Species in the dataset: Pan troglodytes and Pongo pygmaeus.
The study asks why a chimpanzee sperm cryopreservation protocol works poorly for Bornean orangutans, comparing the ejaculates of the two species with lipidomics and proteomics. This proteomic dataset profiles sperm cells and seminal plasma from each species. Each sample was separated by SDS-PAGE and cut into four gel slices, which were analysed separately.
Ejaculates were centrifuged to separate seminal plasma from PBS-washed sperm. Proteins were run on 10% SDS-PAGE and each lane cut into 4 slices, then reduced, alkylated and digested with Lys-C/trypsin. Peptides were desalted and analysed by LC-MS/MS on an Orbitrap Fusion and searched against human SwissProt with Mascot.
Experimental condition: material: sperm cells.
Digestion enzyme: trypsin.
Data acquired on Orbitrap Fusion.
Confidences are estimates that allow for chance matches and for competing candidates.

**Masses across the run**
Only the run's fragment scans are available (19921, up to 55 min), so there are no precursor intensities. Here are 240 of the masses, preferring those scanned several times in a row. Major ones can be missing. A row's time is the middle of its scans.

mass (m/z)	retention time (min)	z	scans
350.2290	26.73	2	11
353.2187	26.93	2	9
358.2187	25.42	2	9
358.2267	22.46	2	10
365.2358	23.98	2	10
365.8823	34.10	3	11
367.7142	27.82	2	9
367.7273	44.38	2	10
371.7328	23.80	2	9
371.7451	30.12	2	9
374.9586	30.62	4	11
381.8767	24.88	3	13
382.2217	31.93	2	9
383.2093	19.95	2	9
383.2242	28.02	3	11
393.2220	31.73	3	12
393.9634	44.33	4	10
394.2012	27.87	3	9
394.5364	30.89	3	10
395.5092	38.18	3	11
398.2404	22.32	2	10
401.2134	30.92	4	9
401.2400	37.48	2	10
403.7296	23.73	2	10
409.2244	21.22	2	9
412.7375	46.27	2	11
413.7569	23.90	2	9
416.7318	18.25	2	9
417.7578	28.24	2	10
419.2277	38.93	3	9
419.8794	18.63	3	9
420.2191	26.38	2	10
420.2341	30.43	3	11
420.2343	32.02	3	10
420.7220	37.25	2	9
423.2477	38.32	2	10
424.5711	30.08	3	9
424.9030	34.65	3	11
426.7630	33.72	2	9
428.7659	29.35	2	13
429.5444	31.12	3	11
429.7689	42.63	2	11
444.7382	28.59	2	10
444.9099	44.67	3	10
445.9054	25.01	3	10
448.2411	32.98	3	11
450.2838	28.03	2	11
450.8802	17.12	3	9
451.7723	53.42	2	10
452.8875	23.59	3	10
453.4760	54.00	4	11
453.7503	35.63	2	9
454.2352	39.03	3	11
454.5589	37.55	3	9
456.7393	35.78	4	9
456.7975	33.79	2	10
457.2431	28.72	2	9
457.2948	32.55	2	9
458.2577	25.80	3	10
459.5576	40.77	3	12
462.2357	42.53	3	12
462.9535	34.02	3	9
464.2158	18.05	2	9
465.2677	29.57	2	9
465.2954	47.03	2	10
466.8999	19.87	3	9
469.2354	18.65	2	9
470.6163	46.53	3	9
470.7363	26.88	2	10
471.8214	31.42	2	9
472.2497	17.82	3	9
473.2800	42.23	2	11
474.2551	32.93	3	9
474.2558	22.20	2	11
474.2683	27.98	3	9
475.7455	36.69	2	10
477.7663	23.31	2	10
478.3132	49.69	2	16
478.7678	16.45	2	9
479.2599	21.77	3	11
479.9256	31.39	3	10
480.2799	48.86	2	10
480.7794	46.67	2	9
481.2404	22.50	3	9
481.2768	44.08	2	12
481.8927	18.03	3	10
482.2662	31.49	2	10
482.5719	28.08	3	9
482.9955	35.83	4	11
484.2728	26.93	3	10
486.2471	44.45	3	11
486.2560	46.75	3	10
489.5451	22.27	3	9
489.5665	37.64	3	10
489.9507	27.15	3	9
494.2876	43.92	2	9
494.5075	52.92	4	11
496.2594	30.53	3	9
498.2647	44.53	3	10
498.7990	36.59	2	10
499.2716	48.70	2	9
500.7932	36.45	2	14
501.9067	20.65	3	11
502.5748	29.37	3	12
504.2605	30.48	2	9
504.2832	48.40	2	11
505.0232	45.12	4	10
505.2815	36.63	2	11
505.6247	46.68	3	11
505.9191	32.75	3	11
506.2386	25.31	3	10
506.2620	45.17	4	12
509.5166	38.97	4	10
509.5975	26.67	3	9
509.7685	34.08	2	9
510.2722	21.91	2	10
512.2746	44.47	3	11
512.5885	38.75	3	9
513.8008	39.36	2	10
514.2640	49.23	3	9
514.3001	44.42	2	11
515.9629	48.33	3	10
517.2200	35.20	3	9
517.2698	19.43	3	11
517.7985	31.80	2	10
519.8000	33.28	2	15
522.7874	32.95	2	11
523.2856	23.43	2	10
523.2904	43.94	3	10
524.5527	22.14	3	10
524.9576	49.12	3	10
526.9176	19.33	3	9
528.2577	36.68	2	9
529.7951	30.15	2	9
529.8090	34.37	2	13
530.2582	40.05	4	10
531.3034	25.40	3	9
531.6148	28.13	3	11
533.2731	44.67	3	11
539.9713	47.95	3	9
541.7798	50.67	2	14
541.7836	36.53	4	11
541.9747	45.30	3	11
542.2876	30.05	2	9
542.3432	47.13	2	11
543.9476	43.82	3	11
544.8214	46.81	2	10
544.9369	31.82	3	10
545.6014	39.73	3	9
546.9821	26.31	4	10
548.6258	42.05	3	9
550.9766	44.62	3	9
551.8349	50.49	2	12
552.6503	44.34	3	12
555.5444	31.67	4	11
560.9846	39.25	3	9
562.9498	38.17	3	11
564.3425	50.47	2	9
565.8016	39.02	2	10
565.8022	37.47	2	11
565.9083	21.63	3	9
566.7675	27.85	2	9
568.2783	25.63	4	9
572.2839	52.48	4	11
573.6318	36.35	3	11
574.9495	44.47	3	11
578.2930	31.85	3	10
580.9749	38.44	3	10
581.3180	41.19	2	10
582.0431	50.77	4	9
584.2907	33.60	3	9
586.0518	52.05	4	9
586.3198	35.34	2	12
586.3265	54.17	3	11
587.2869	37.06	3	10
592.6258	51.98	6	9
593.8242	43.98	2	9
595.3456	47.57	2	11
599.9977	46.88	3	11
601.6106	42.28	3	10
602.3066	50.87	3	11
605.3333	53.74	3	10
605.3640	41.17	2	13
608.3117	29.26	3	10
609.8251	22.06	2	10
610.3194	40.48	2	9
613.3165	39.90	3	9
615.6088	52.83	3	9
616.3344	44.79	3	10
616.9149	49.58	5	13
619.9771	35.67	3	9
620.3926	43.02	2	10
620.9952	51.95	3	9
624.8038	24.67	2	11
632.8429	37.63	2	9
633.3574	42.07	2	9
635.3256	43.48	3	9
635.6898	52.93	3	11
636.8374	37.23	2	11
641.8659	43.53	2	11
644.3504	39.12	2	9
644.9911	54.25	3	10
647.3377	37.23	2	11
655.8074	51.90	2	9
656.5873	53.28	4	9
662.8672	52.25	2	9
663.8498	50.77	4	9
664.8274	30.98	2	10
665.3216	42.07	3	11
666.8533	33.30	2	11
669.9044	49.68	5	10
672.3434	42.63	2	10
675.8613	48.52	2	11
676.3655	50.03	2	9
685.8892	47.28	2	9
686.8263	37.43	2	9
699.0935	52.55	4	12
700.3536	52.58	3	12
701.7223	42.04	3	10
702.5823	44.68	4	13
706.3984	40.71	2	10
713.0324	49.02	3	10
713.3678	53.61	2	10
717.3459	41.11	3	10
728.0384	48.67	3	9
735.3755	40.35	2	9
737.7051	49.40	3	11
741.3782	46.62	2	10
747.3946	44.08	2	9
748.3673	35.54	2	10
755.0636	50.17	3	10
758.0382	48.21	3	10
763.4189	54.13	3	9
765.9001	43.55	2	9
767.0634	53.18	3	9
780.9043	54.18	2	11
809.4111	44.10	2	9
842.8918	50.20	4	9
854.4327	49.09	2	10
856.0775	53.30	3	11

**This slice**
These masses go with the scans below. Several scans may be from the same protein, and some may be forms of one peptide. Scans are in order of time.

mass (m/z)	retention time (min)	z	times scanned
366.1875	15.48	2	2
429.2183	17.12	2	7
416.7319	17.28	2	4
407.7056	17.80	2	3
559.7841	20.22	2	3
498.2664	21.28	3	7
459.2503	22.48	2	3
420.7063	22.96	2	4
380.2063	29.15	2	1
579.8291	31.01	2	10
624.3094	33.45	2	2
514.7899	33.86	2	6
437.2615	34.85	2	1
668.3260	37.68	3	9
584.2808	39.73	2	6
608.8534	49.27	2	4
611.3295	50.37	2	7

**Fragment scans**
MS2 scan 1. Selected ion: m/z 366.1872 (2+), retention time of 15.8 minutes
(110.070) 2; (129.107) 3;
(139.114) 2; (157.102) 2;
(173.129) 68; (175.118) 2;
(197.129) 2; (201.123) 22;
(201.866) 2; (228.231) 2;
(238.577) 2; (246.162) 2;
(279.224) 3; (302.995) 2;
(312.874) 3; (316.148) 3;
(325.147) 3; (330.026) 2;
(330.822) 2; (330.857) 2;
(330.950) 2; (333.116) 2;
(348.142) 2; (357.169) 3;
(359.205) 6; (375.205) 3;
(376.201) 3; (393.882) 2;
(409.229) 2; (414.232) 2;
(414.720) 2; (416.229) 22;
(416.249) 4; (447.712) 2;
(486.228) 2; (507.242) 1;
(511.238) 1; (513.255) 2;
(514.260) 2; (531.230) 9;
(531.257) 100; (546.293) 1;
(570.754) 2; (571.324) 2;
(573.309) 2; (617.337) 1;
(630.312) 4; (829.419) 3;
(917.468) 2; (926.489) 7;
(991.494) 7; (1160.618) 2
Peptide candidates:
* TVDGPSR, very high
Source protein: Glyceraldehyde-3-phosphate dehydrogenase (GAPDHS, H2QG30, Pan troglodytes)
Ions assigned: [(175.118, "y1"), (359.205, "y3"), (416.229, "y4"), (531.257, "y5"), (630.312, "y6"), (201.123, "b2"), (316.148, "b3"), (173.129, "a2")]

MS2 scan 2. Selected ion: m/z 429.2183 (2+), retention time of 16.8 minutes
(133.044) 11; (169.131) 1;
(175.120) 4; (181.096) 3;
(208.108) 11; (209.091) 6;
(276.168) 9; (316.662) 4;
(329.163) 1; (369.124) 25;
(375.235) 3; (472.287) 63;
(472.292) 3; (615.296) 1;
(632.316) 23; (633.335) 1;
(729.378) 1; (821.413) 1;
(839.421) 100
Peptide candidates:
* QPC(+57.02)PVTR, very high
Source protein: Glyceraldehyde-3-phosphate dehydrogenase (GAPDHS, H2QG30, Pan troglodytes)
Ions assigned: [(175.120, "y1"), (276.168, "y2"), (375.235, "y3"), (472.287, "y4"), (632.316, "y5"), (316.662, "y5²⁺"), (729.378, "y6"), (615.296, "y5-NH3"), (208.108, "b2-H2O"), (209.091, "b2-NH3"), (369.124, "b3-NH3"), (133.044, "imm(C(cam))")]

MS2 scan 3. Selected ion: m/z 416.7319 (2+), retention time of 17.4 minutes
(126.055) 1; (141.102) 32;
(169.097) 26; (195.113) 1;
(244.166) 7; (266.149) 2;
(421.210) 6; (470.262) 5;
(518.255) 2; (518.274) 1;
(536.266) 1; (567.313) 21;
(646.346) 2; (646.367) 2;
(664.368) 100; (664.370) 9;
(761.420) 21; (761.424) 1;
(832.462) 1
Peptide candidates:
* APPPPEPK, very high
Source protein: Glyceraldehyde-3-phosphate dehydrogenase (GAPDHS, H2QG30, Pan troglodytes)
Ions assigned: [(244.166, "y2"), (470.262, "y4"), (567.313, "y5"), (664.368, "y6"), (761.420, "y7"), (169.097, "b2"), (266.149, "b3"), (141.102, "a2"), (832.462, "parent"), (195.113, "internal PP"), (421.210, "internal PPPE")]

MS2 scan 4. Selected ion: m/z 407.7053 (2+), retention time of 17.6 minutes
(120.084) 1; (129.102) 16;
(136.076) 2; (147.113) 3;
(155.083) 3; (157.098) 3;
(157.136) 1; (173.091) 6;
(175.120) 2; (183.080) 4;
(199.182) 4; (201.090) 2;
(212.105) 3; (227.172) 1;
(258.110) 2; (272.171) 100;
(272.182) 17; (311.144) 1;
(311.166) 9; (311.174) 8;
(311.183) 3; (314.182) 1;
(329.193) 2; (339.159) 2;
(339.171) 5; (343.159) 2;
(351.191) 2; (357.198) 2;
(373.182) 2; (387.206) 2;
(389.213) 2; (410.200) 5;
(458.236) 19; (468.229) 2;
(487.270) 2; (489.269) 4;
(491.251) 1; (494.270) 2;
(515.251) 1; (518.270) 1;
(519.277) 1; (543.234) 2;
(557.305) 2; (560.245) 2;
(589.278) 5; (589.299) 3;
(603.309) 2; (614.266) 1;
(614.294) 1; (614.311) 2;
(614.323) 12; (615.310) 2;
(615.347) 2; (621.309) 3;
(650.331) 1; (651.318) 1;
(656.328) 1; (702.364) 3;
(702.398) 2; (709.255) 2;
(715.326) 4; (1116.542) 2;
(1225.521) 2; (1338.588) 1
Peptide candidates:
* EAGVADPR, very high
Source protein: Immunity related GTPase cinema (IRGC, H2QGI1, Pan troglodytes)
Ions assigned: [(175.120, "y1"), (272.171, "y2"), (387.206, "y3"), (458.236, "y4"), (557.305, "y5"), (614.323, "y6"), (201.090, "b2"), (258.110, "b3"), (543.234, "b6"), (339.171, "b4-H2O"), (410.200, "b5-H2O"), (173.091, "a2"), (515.251, "a6"), (129.102, "internal GV-CO"), (157.098, "internal GV"), (343.159, "internal GVAD")]

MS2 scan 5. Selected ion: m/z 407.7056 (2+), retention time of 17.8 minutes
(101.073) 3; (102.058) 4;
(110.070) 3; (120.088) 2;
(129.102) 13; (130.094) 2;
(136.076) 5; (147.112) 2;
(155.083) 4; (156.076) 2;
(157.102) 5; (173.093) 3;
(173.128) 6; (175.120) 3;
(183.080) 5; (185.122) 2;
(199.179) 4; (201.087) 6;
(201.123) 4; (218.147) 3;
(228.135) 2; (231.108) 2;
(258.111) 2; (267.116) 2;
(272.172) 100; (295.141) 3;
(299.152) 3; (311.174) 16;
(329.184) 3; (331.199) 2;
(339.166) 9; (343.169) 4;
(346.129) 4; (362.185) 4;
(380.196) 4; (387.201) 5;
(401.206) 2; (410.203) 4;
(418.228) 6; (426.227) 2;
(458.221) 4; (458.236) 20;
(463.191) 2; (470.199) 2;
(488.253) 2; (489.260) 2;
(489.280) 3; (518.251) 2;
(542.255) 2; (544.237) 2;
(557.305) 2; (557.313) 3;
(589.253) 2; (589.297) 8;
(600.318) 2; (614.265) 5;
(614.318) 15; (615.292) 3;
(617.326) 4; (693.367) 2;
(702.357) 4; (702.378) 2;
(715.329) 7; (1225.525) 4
The same precursor as scan 4 and at about the same time. Recurring here: that scan's b2, b3, y1, y2, y3, y4, y5 and y6.
Peptide candidates:
* EAGVADPR, very high
Source protein: Immunity related GTPase cinema (IRGC, H2QGI1, Pan troglodytes)
Ions assigned: [(175.120, "y1"), (272.172, "y2"), (387.201, "y3"), (458.236, "y4"), (557.305, "y5"), (614.318, "y6"), (201.087, "b2"), (258.111, "b3"), (299.152, "y6-NH3²⁺"), (183.080, "b2-H2O"), (339.166, "b4-H2O"), (410.203, "b5-H2O"), (173.093, "a2"), (228.135, "internal AGV")]

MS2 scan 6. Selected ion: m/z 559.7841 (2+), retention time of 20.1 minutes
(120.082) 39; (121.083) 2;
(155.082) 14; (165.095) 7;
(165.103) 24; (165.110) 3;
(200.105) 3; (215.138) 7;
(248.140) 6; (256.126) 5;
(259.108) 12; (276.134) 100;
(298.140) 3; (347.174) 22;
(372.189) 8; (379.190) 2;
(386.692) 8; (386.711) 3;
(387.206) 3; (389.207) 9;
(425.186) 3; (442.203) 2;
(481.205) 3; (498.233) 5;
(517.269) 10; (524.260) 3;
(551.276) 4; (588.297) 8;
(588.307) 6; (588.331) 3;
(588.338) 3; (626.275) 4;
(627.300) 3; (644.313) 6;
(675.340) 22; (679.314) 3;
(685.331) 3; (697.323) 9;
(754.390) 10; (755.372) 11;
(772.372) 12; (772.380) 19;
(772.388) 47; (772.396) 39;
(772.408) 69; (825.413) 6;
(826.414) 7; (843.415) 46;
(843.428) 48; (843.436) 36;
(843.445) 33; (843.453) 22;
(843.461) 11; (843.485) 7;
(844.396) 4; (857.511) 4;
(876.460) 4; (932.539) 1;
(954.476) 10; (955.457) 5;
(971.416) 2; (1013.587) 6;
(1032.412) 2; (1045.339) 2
Peptide candidates:
* FQAPSAGANQK, very high
Source protein: Actin related protein T2 (ACTRT2, H2PXV4, Pan troglodytes)
Ions assigned: [(389.207, "y3"), (517.269, "y5"), (588.307, "y6"), (675.340, "y7"), (772.396, "y8"), (843.428, "y9"), (276.134, "b2"), (347.174, "b3"), (844.396, "b9"), (372.189, "y3-NH3"), (754.390, "y8-H2O"), (755.372, "y8-NH3"), (825.413, "y9-H2O"), (826.414, "y9-NH3"), (954.476, "y10-NH3"), (259.108, "b2-NH3"), (248.140, "a2"), (551.276, "parent-NH3²⁺"), (498.233, "internal PSAGAN"), (120.082, "imm(F)")]

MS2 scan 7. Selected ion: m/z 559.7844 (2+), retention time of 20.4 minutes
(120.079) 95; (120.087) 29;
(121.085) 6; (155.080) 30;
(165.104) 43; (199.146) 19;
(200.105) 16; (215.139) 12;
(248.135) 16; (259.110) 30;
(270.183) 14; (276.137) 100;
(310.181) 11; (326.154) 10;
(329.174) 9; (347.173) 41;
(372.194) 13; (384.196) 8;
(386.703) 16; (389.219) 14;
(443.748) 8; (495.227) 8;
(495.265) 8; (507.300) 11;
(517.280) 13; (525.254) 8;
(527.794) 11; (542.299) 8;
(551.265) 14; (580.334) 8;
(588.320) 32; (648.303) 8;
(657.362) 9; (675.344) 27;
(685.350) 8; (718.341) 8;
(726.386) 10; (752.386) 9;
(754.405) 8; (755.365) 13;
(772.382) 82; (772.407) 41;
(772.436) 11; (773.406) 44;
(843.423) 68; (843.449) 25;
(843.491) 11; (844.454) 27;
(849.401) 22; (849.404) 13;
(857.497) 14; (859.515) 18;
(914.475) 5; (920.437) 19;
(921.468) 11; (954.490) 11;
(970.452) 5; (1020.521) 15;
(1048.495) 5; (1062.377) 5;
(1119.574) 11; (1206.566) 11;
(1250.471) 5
Same precursor as scan 6 and at about the same time. The peaks in common include that scan's b2, b3, y5, y6, y7, y8 and y9.
Peptide candidates:
* FQAPSAGANQK, very high
Source protein: Actin related protein T2 (ACTRT2, H2PXV4, Pan troglodytes)
Ions assigned: [(389.219, "y3"), (517.280, "y5"), (588.320, "y6"), (675.344, "y7"), (772.407, "y8"), (386.703, "y8²⁺"), (843.423, "y9"), (276.137, "b2"), (347.173, "b3"), (372.194, "y3-NH3"), (329.174, "y7-H2O²⁺"), (754.405, "y8-H2O"), (755.365, "y8-NH3"), (954.490, "y10-NH3"), (259.110, "b2-NH3"), (248.135, "a2"), (551.265, "parent-NH3²⁺"), (200.105, "internal QA"), (120.079, "imm(F)"), (121.085, "imm(F)+i")]

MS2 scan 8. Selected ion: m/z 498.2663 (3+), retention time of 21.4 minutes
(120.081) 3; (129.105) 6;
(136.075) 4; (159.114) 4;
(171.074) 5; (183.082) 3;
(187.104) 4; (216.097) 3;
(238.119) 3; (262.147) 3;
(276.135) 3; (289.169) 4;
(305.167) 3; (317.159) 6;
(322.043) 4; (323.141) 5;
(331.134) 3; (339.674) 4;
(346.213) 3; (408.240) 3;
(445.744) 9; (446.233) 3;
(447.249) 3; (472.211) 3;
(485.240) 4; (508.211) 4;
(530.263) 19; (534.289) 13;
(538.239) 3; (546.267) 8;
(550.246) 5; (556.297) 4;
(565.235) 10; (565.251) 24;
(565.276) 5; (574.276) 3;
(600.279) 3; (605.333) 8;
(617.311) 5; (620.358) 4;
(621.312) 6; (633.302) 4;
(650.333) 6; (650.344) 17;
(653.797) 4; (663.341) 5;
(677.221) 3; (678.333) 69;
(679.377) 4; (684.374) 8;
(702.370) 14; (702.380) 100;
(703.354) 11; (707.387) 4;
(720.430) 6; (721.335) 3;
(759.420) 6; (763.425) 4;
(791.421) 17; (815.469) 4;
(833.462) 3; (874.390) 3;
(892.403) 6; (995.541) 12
Peptide candidates:
* (+57.02)-GAHQNIIPASTGAAK, low
* GAH(+57.02)QNIIPASTGAAK, very low
Same sequence; the site is what is uncertain.
Source protein: Glyceraldehyde-3-phosphate dehydrogenase (GAPDHS, H2QG30, Pan troglodytes), if the peptide is right
Ions assigned for the leading candidate: [(346.213, "y4"), (447.249, "y5"), (534.289, "y6"), (605.333, "y7"), (702.380, "y8"), (815.469, "y9"), (408.240, "y9²⁺"), (323.141, "b3"), (565.251, "b5"), (678.333, "b6"), (339.674, "b6²⁺"), (791.421, "b7"), (684.374, "y8-H2O"), (650.344, "a6"), (763.425, "a7"), (485.240, "internal PASTGA")]

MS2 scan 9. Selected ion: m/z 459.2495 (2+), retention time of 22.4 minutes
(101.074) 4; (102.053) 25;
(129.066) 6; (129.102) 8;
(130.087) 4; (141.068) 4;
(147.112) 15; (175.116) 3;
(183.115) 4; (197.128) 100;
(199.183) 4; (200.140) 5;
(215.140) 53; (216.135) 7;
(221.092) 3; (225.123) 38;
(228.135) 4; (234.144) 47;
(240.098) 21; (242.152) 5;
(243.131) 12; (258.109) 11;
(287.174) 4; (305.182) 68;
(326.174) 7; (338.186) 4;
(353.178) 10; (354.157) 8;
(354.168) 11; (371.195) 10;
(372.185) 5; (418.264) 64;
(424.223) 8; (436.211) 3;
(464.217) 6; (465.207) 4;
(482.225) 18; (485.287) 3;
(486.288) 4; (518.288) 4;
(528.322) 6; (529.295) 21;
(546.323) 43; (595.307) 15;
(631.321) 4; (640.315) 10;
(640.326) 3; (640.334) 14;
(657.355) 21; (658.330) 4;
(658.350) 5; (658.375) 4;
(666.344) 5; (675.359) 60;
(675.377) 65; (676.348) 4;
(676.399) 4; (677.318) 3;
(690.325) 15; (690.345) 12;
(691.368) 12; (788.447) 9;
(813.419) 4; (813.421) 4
Peptide candidates:
* ELEQLASK, very high
Source protein: Actin related protein T2 (ACTRT2, H2PXV4, Pan troglodytes)
Ions assigned: [(147.112, "y1"), (234.144, "y2"), (305.182, "y3"), (418.264, "y4"), (546.323, "y5"), (675.359, "y6"), (338.186, "y6²⁺"), (788.447, "y7"), (243.131, "b2"), (129.102, "y1-H2O"), (130.087, "y1-NH3"), (216.135, "y2-H2O"), (287.174, "y3-H2O"), (529.295, "y5-NH3"), (657.355, "y6-H2O"), (225.123, "b2-H2O"), (354.168, "b3-H2O"), (482.225, "b4-H2O"), (595.307, "b5-H2O"), (666.344, "b6-H2O"), (102.053, "a1"), (215.140, "a2"), (240.098, "internal EQ-H2O"), (258.109, "internal EQ")]

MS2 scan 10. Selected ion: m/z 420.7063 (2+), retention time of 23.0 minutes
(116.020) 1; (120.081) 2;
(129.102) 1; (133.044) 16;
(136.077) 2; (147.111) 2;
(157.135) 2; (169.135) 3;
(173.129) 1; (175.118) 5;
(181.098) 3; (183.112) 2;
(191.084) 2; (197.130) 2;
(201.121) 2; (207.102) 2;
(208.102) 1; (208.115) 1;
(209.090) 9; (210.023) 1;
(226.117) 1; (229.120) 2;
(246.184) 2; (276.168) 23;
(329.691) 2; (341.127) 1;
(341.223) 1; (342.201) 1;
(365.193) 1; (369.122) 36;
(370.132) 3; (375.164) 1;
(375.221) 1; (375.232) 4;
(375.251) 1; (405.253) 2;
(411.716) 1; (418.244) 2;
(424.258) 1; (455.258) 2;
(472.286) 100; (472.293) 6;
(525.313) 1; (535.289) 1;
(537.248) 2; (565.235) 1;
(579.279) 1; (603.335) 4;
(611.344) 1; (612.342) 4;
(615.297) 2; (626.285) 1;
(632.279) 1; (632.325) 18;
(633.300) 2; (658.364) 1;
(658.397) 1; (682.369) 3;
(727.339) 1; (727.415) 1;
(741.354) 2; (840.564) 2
Relative to scan 2, the neutral mass is about 17.02 Da lighter. The peaks in common include scan 2's y1, y2, y3, y4 and y5.
Peptide candidates:
* (-17.03)-QPC(+57.02)PVTR, very high
Source protein: Glyceraldehyde-3-phosphate dehydrogenase (GAPDHS, H2QG30, Pan troglodytes)
Ions assigned: [(175.118, "y1"), (276.168, "y2"), (375.232, "y3"), (472.286, "y4"), (632.325, "y5"), (365.193, "y6²⁺"), (209.090, "b2"), (369.122, "b3"), (565.235, "b5"), (455.258, "y4-NH3"), (615.297, "y5-NH3"), (191.084, "b2-H2O"), (181.098, "a2"), (341.127, "a3"), (537.248, "a5"), (169.135, "internal PV-CO"), (173.129, "internal VT-CO"), (183.112, "internal VT-H2O"), (197.130, "internal PV"), (201.121, "internal VT"), (133.044, "imm(C(cam))")]

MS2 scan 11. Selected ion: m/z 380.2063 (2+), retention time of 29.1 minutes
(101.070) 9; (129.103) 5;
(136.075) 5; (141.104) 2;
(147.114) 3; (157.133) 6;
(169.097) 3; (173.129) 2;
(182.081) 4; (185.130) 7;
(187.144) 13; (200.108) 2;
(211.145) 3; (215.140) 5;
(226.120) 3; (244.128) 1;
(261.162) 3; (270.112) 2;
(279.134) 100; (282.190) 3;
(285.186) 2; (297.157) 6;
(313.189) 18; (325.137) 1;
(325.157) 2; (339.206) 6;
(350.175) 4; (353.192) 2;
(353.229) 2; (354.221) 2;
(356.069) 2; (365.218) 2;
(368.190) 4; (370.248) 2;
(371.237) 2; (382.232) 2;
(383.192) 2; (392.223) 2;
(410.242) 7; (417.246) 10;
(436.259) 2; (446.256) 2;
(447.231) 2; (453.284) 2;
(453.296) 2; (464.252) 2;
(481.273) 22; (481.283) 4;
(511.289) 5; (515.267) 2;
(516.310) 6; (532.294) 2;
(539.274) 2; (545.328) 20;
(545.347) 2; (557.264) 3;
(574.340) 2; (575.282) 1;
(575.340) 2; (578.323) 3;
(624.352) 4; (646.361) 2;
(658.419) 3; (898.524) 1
Peptide candidates:
* LAQPAPY, high
Source protein: Glyceraldehyde-3-phosphate dehydrogenase (GAPDHS, H2QG30, Pan troglodytes)
Ions assigned: [(182.081, "y1"), (279.134, "y2"), (350.175, "y3"), (447.231, "y4"), (575.282, "y5"), (185.130, "b2"), (313.189, "b3"), (410.242, "b4"), (481.273, "b5"), (578.323, "b6"), (392.223, "b4-H2O"), (464.252, "b5-NH3"), (157.133, "a2"), (453.284, "a5"), (141.104, "internal PA-CO"), (169.097, "internal PA"), (226.120, "internal QP"), (297.157, "internal AQP"), (101.070, "imm(Q)"), (136.075, "imm(Y)")]

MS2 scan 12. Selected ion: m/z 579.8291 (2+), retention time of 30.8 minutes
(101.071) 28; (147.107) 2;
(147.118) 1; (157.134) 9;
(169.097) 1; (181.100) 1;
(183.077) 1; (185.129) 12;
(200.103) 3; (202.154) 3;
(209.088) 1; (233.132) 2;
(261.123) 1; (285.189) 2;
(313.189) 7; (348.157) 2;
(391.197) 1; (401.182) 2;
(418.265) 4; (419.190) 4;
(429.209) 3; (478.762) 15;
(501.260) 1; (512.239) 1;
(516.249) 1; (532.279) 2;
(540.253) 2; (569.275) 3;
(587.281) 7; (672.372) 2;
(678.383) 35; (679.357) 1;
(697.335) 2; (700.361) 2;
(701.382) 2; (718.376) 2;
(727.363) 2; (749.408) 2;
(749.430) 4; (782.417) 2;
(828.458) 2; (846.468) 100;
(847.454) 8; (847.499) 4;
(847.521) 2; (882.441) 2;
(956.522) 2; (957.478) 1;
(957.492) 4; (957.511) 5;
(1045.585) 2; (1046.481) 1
Relative to scan 11, this peptide measures about 399.25 Da heavier. Recurring here: that scan's b2 and b3. Moved by the same mass: that scan's y2 to 678.383 (y6 here), y3 to 749.430 (y7 here), y4 to 846.468 (y8 here).
Peptide candidates:
* LAQPAPYSAIK, very high
Source protein: Glyceraldehyde-3-phosphate dehydrogenase (GAPDHS, H2QG30, Pan troglodytes)
Ions assigned: [(418.265, "y4"), (678.383, "y6"), (749.430, "y7"), (846.468, "y8"), (1045.585, "y10"), (185.129, "b2"), (313.189, "b3"), (828.458, "y8-H2O"), (956.522, "y9-H2O"), (957.511, "y9-NH3"), (478.762, "y9-H2O²⁺"), (882.441, "b9-NH3"), (157.134, "a2"), (285.189, "a3"), (169.097, "internal PA"), (200.103, "internal AQ"), (261.123, "internal PY"), (348.157, "internal PYS"), (419.190, "internal APYS"), (516.249, "internal PAPYS"), (532.279, "internal PYSAI"), (587.281, "internal PAPYSA"), (101.071, "imm(Q)")]

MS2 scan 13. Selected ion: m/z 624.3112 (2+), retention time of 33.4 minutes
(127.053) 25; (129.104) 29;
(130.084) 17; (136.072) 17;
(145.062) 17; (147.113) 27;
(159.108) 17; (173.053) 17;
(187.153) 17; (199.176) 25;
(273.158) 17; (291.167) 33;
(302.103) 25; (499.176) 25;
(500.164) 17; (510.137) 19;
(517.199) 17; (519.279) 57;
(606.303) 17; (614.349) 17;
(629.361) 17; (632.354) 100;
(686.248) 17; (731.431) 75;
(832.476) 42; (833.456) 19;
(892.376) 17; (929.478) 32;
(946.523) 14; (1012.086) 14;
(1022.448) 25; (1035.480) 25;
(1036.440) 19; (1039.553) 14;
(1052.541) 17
Peptide candidates:
* GDENTVIDLGSK, very high
Source protein: Fibrinogen-like protein 1 (FGL1, A0A6D2WXN8, Pan troglodytes)
Ions assigned: [(147.113, "y1"), (291.167, "y3"), (519.279, "y5"), (632.354, "y6"), (731.431, "y7"), (832.476, "y8"), (946.523, "y9"), (173.053, "b2"), (302.103, "b3"), (129.104, "y1-H2O"), (130.084, "y1-NH3"), (273.158, "y3-H2O"), (614.349, "y6-H2O"), (499.176, "b5-H2O"), (500.164, "b5-NH3"), (145.062, "a2")]

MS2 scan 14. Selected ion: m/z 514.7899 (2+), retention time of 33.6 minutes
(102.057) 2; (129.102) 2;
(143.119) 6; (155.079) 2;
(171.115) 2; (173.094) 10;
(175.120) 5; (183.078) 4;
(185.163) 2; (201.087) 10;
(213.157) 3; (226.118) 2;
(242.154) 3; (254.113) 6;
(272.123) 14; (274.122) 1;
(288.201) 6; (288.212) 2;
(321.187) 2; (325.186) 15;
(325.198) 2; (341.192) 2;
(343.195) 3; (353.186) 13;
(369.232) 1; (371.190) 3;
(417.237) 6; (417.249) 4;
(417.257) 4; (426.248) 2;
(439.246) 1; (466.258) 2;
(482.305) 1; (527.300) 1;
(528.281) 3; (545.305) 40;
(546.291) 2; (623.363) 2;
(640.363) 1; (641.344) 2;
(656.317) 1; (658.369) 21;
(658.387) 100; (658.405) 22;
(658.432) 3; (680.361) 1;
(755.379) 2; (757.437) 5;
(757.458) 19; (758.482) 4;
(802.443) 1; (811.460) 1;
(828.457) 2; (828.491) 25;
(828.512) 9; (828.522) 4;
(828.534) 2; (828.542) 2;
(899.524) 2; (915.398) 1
Peptide candidates:
* EAAVLQEIR, very high
Source protein: Immunity related GTPase cinema (IRGC, H2QGI1, Pan troglodytes)
Ions assigned: [(175.120, "y1"), (288.201, "y2"), (417.249, "y3"), (545.305, "y4"), (658.387, "y5"), (757.458, "y6"), (828.491, "y7"), (899.524, "y8"), (201.087, "b2"), (272.123, "b3"), (371.190, "b4"), (527.300, "y4-H2O"), (528.281, "y4-NH3"), (321.187, "y5-NH3²⁺"), (811.460, "y7-NH3"), (183.078, "b2-H2O"), (254.113, "b3-H2O"), (353.186, "b4-H2O"), (466.258, "b5-H2O"), (173.094, "a2"), (343.195, "a4"), (185.163, "internal VL-CO"), (213.157, "internal VL")]

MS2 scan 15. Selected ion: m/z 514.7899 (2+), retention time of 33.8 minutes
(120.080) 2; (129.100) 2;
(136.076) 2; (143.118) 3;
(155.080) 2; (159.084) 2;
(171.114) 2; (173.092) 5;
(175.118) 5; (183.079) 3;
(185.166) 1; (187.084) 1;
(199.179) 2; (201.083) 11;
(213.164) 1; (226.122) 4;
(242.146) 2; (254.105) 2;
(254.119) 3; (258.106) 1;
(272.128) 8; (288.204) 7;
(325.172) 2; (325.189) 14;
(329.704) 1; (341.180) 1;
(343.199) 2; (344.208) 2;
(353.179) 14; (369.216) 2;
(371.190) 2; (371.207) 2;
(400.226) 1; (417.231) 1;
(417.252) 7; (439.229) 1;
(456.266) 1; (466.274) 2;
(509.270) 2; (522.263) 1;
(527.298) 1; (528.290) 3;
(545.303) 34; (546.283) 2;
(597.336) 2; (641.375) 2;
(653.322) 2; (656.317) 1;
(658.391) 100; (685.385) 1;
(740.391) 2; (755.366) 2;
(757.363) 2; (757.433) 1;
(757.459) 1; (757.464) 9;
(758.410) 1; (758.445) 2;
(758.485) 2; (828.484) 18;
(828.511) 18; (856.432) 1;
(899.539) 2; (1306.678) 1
Same precursor as scan 14 and at about the same time. The peaks in common include that scan's y1, y2, y3, y4, y5, y6, y7 and y8.
Peptide candidates:
* EAAVLQEIR, very high
Source protein: Immunity related GTPase cinema (IRGC, H2QGI1, Pan troglodytes)
Ions assigned: [(175.118, "y1"), (288.204, "y2"), (417.252, "y3"), (545.303, "y4"), (658.391, "y5"), (329.704, "y5²⁺"), (757.459, "y6"), (828.484, "y7"), (899.539, "y8"), (201.083, "b2"), (272.128, "b3"), (371.190, "b4"), (400.226, "y3-NH3"), (527.298, "y4-H2O"), (183.079, "b2-H2O"), (353.179, "b4-H2O"), (466.274, "b5-H2O"), (173.092, "a2"), (343.199, "a4"), (143.118, "internal AV-CO"), (171.114, "internal AV")]

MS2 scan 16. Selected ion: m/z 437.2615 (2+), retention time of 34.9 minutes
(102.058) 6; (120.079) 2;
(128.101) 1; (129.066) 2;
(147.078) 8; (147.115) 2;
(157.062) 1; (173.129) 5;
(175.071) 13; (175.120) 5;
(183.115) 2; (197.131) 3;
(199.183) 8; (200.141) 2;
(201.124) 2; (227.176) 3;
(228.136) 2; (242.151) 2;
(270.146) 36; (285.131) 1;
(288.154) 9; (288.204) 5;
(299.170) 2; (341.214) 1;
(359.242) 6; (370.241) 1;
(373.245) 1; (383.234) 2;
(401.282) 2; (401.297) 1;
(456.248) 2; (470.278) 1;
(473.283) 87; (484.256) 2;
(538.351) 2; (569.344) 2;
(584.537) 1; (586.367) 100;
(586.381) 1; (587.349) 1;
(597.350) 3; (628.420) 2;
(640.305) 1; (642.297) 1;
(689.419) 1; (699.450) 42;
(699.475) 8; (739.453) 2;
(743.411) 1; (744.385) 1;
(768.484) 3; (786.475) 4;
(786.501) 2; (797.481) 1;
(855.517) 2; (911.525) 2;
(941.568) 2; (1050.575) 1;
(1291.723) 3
Peptide candidates:
* SSLINALR, very high
Source protein: Immunity related GTPase cinema (IRGC, H2QGI1, Pan troglodytes)
Ions assigned: [(175.120, "y1"), (288.204, "y2"), (359.242, "y3"), (473.283, "y4"), (586.367, "y5"), (699.450, "y6"), (786.475, "y7"), (175.071, "b2"), (288.154, "b3"), (456.248, "y4-NH3"), (569.344, "y5-NH3"), (768.484, "y7-H2O"), (157.062, "b2-H2O"), (270.146, "b3-H2O"), (383.234, "b4-H2O"), (147.078, "a2"), (173.129, "internal SL-CO"), (200.141, "internal IN-CO"), (201.124, "internal SL"), (227.176, "internal LI"), (228.136, "internal IN"), (299.170, "internal INA")]

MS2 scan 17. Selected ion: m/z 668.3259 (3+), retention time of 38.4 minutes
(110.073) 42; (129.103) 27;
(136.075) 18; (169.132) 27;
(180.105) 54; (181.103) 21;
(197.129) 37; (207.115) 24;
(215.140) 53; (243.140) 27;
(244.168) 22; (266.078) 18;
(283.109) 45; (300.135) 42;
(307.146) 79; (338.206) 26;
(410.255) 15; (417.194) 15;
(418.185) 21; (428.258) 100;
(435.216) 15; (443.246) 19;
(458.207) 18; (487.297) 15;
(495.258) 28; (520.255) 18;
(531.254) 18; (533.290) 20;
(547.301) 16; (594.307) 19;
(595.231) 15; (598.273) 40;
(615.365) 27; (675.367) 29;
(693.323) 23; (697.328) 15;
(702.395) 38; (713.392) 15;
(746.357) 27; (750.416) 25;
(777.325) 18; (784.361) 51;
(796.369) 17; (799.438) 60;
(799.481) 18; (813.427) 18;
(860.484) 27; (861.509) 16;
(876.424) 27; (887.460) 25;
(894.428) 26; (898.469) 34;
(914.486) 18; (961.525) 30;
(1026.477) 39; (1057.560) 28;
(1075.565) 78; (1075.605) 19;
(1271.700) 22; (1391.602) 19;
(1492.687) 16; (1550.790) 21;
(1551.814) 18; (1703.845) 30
Peptide candidates:
* NGQLVVDNHEISVYQC(+57.02)K, high
Source protein: Glyceraldehyde-3-phosphate dehydrogenase (GAPDHS, H2QG30, Pan troglodytes)
Ions assigned: [(307.146, "y2"), (598.273, "y4"), (697.328, "y5"), (784.361, "y6"), (1026.477, "y8"), (746.357, "y12²⁺"), (1703.845, "y14"), (300.135, "b3"), (129.103, "y1-H2O"), (417.194, "y3-H2O"), (418.185, "y3-NH3"), (283.109, "b3-NH3"), (495.258, "b5-NH3"), (1550.790, "b14-H2O"), (110.073, "imm(H)"), (136.075, "imm(Y)")]

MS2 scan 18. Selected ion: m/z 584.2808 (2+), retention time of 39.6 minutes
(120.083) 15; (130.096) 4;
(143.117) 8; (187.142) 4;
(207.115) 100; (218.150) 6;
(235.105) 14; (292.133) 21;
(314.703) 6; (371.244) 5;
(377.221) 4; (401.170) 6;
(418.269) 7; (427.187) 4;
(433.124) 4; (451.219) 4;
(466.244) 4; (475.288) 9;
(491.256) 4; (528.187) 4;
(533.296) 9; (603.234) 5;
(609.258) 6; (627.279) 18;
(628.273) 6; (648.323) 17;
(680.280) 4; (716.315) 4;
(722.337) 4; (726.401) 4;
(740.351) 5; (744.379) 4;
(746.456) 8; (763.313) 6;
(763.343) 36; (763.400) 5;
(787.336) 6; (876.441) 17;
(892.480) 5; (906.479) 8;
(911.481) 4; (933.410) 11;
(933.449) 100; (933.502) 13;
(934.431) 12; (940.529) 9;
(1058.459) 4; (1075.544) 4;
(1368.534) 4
Peptide candidates:
* SFGLDDDSLAK, very high
Source protein: Immunity related GTPase cinema (IRGC, H2QGI1, Pan troglodytes)
Ions assigned: [(218.150, "y2"), (418.269, "y4"), (533.296, "y5"), (648.323, "y6"), (763.343, "y7"), (876.441, "y8"), (933.449, "y9"), (235.105, "b2"), (292.133, "b3"), (207.115, "a2"), (401.170, "internal GLDD"), (433.124, "internal DDDS"), (120.083, "imm(F)")]

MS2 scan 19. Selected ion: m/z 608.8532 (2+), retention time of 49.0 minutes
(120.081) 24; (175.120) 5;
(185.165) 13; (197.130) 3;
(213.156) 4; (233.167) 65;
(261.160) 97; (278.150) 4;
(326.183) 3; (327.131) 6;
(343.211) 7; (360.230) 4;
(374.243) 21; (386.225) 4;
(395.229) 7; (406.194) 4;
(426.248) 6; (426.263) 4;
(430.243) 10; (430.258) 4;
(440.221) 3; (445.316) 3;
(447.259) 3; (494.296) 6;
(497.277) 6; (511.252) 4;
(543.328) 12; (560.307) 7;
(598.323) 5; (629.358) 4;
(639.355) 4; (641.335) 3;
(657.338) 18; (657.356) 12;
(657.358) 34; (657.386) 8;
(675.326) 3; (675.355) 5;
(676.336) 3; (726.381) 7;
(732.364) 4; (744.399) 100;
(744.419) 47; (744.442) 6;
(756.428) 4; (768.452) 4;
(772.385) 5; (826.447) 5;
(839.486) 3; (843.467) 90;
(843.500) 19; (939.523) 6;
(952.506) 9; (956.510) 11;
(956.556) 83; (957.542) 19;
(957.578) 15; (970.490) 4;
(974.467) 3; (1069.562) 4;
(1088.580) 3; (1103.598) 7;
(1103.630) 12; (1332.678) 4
Peptide candidates:
* IFLVSNLSPAR, very high
Source protein: Immunity related GTPase cinema (IRGC, H2QGI1, Pan troglodytes)
Ions assigned: [(175.120, "y1"), (343.211, "y3"), (430.243, "y4"), (543.328, "y5"), (657.358, "y6"), (744.399, "y7"), (843.467, "y8"), (956.556, "y9"), (1103.630, "y10"), (261.160, "b2"), (374.243, "b3"), (326.183, "y3-NH3"), (639.355, "y6-H2O"), (726.381, "y7-H2O"), (826.447, "y8-NH3"), (939.523, "y9-NH3"), (233.167, "a2"), (360.230, "internal FLV"), (447.259, "internal FLVS"), (120.081, "imm(F)")]

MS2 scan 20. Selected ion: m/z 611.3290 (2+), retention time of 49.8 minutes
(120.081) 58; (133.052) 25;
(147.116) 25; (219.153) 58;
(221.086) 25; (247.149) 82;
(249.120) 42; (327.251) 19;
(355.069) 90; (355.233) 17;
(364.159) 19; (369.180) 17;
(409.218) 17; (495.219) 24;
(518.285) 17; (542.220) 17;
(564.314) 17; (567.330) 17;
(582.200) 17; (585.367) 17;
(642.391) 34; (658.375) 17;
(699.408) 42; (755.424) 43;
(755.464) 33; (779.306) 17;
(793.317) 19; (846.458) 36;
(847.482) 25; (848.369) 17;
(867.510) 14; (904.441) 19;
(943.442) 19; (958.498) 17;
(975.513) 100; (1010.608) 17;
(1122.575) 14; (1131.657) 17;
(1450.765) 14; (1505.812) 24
Peptide candidates:
* VFEFGGPEVLK, very high
Source protein: Quinone oxidoreductase (CRYZ, H2PZ89, Pan troglodytes)
Ions assigned: [(585.367, "y5"), (642.391, "y6"), (699.408, "y7"), (846.458, "y8"), (975.513, "y9"), (1122.575, "y10"), (958.498, "y9-NH3"), (219.153, "a2"), (120.081, "imm(F)")]

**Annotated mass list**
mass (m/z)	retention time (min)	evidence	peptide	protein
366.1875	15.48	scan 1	TVDGPSR	GAPDHS
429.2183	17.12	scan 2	QPC(+57.02)PVTR	GAPDHS
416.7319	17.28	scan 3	APPPPEPK	GAPDHS
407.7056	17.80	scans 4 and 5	EAGVADPR	IRGC
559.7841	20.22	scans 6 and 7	FQAPSAGANQK	ACTRT2
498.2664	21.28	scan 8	(+57.02)-GAHQNIIPASTGAAK (uncertain)	GAPDHS, if the peptide is right
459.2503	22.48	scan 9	ELEQLASK	ACTRT2
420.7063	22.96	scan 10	(-17.03)-QPC(+57.02)PVTR	GAPDHS
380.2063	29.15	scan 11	LAQPAPY	GAPDHS
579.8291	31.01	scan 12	LAQPAPYSAIK	GAPDHS
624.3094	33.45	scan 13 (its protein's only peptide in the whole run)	GDENTVIDLGSK	FGL1 (rests on one peptide)
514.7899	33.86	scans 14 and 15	EAAVLQEIR	IRGC
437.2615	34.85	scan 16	SSLINALR	IRGC
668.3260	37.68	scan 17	NGQLVVDNHEISVYQC(+57.02)K	GAPDHS
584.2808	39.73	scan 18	SFGLDDDSLAK	IRGC
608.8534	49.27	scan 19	IFLVSNLSPAR	IRGC
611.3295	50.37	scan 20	VFEFGGPEVLK	CRYZ

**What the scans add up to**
- Scans 1, 2, 3, 10, 11, 12 and 17: 6 peptides of Glyceraldehyde-3-phosphate dehydrogenase (GAPDHS, H2QG30, Pan troglodytes). These scans cover residues 19-33, 135-151, 259-265 and 321-331 of its 408 residues. Scan 8 may belong here too.
- Scans 4, 5, 14, 15, 16, 18 and 19: 5 peptides of Immunity related GTPase cinema (IRGC, H2QGI1, Pan troglodytes). These scans cover residues 68-75, 187-195, 204-222 and 304-314 of its 463 residues.
- Scans 6, 7 and 9: 2 peptides of Actin related protein T2 (ACTRT2, H2PXV4, Pan troglodytes). These scans cover residues 44-54 and 318-325 of its 377 residues.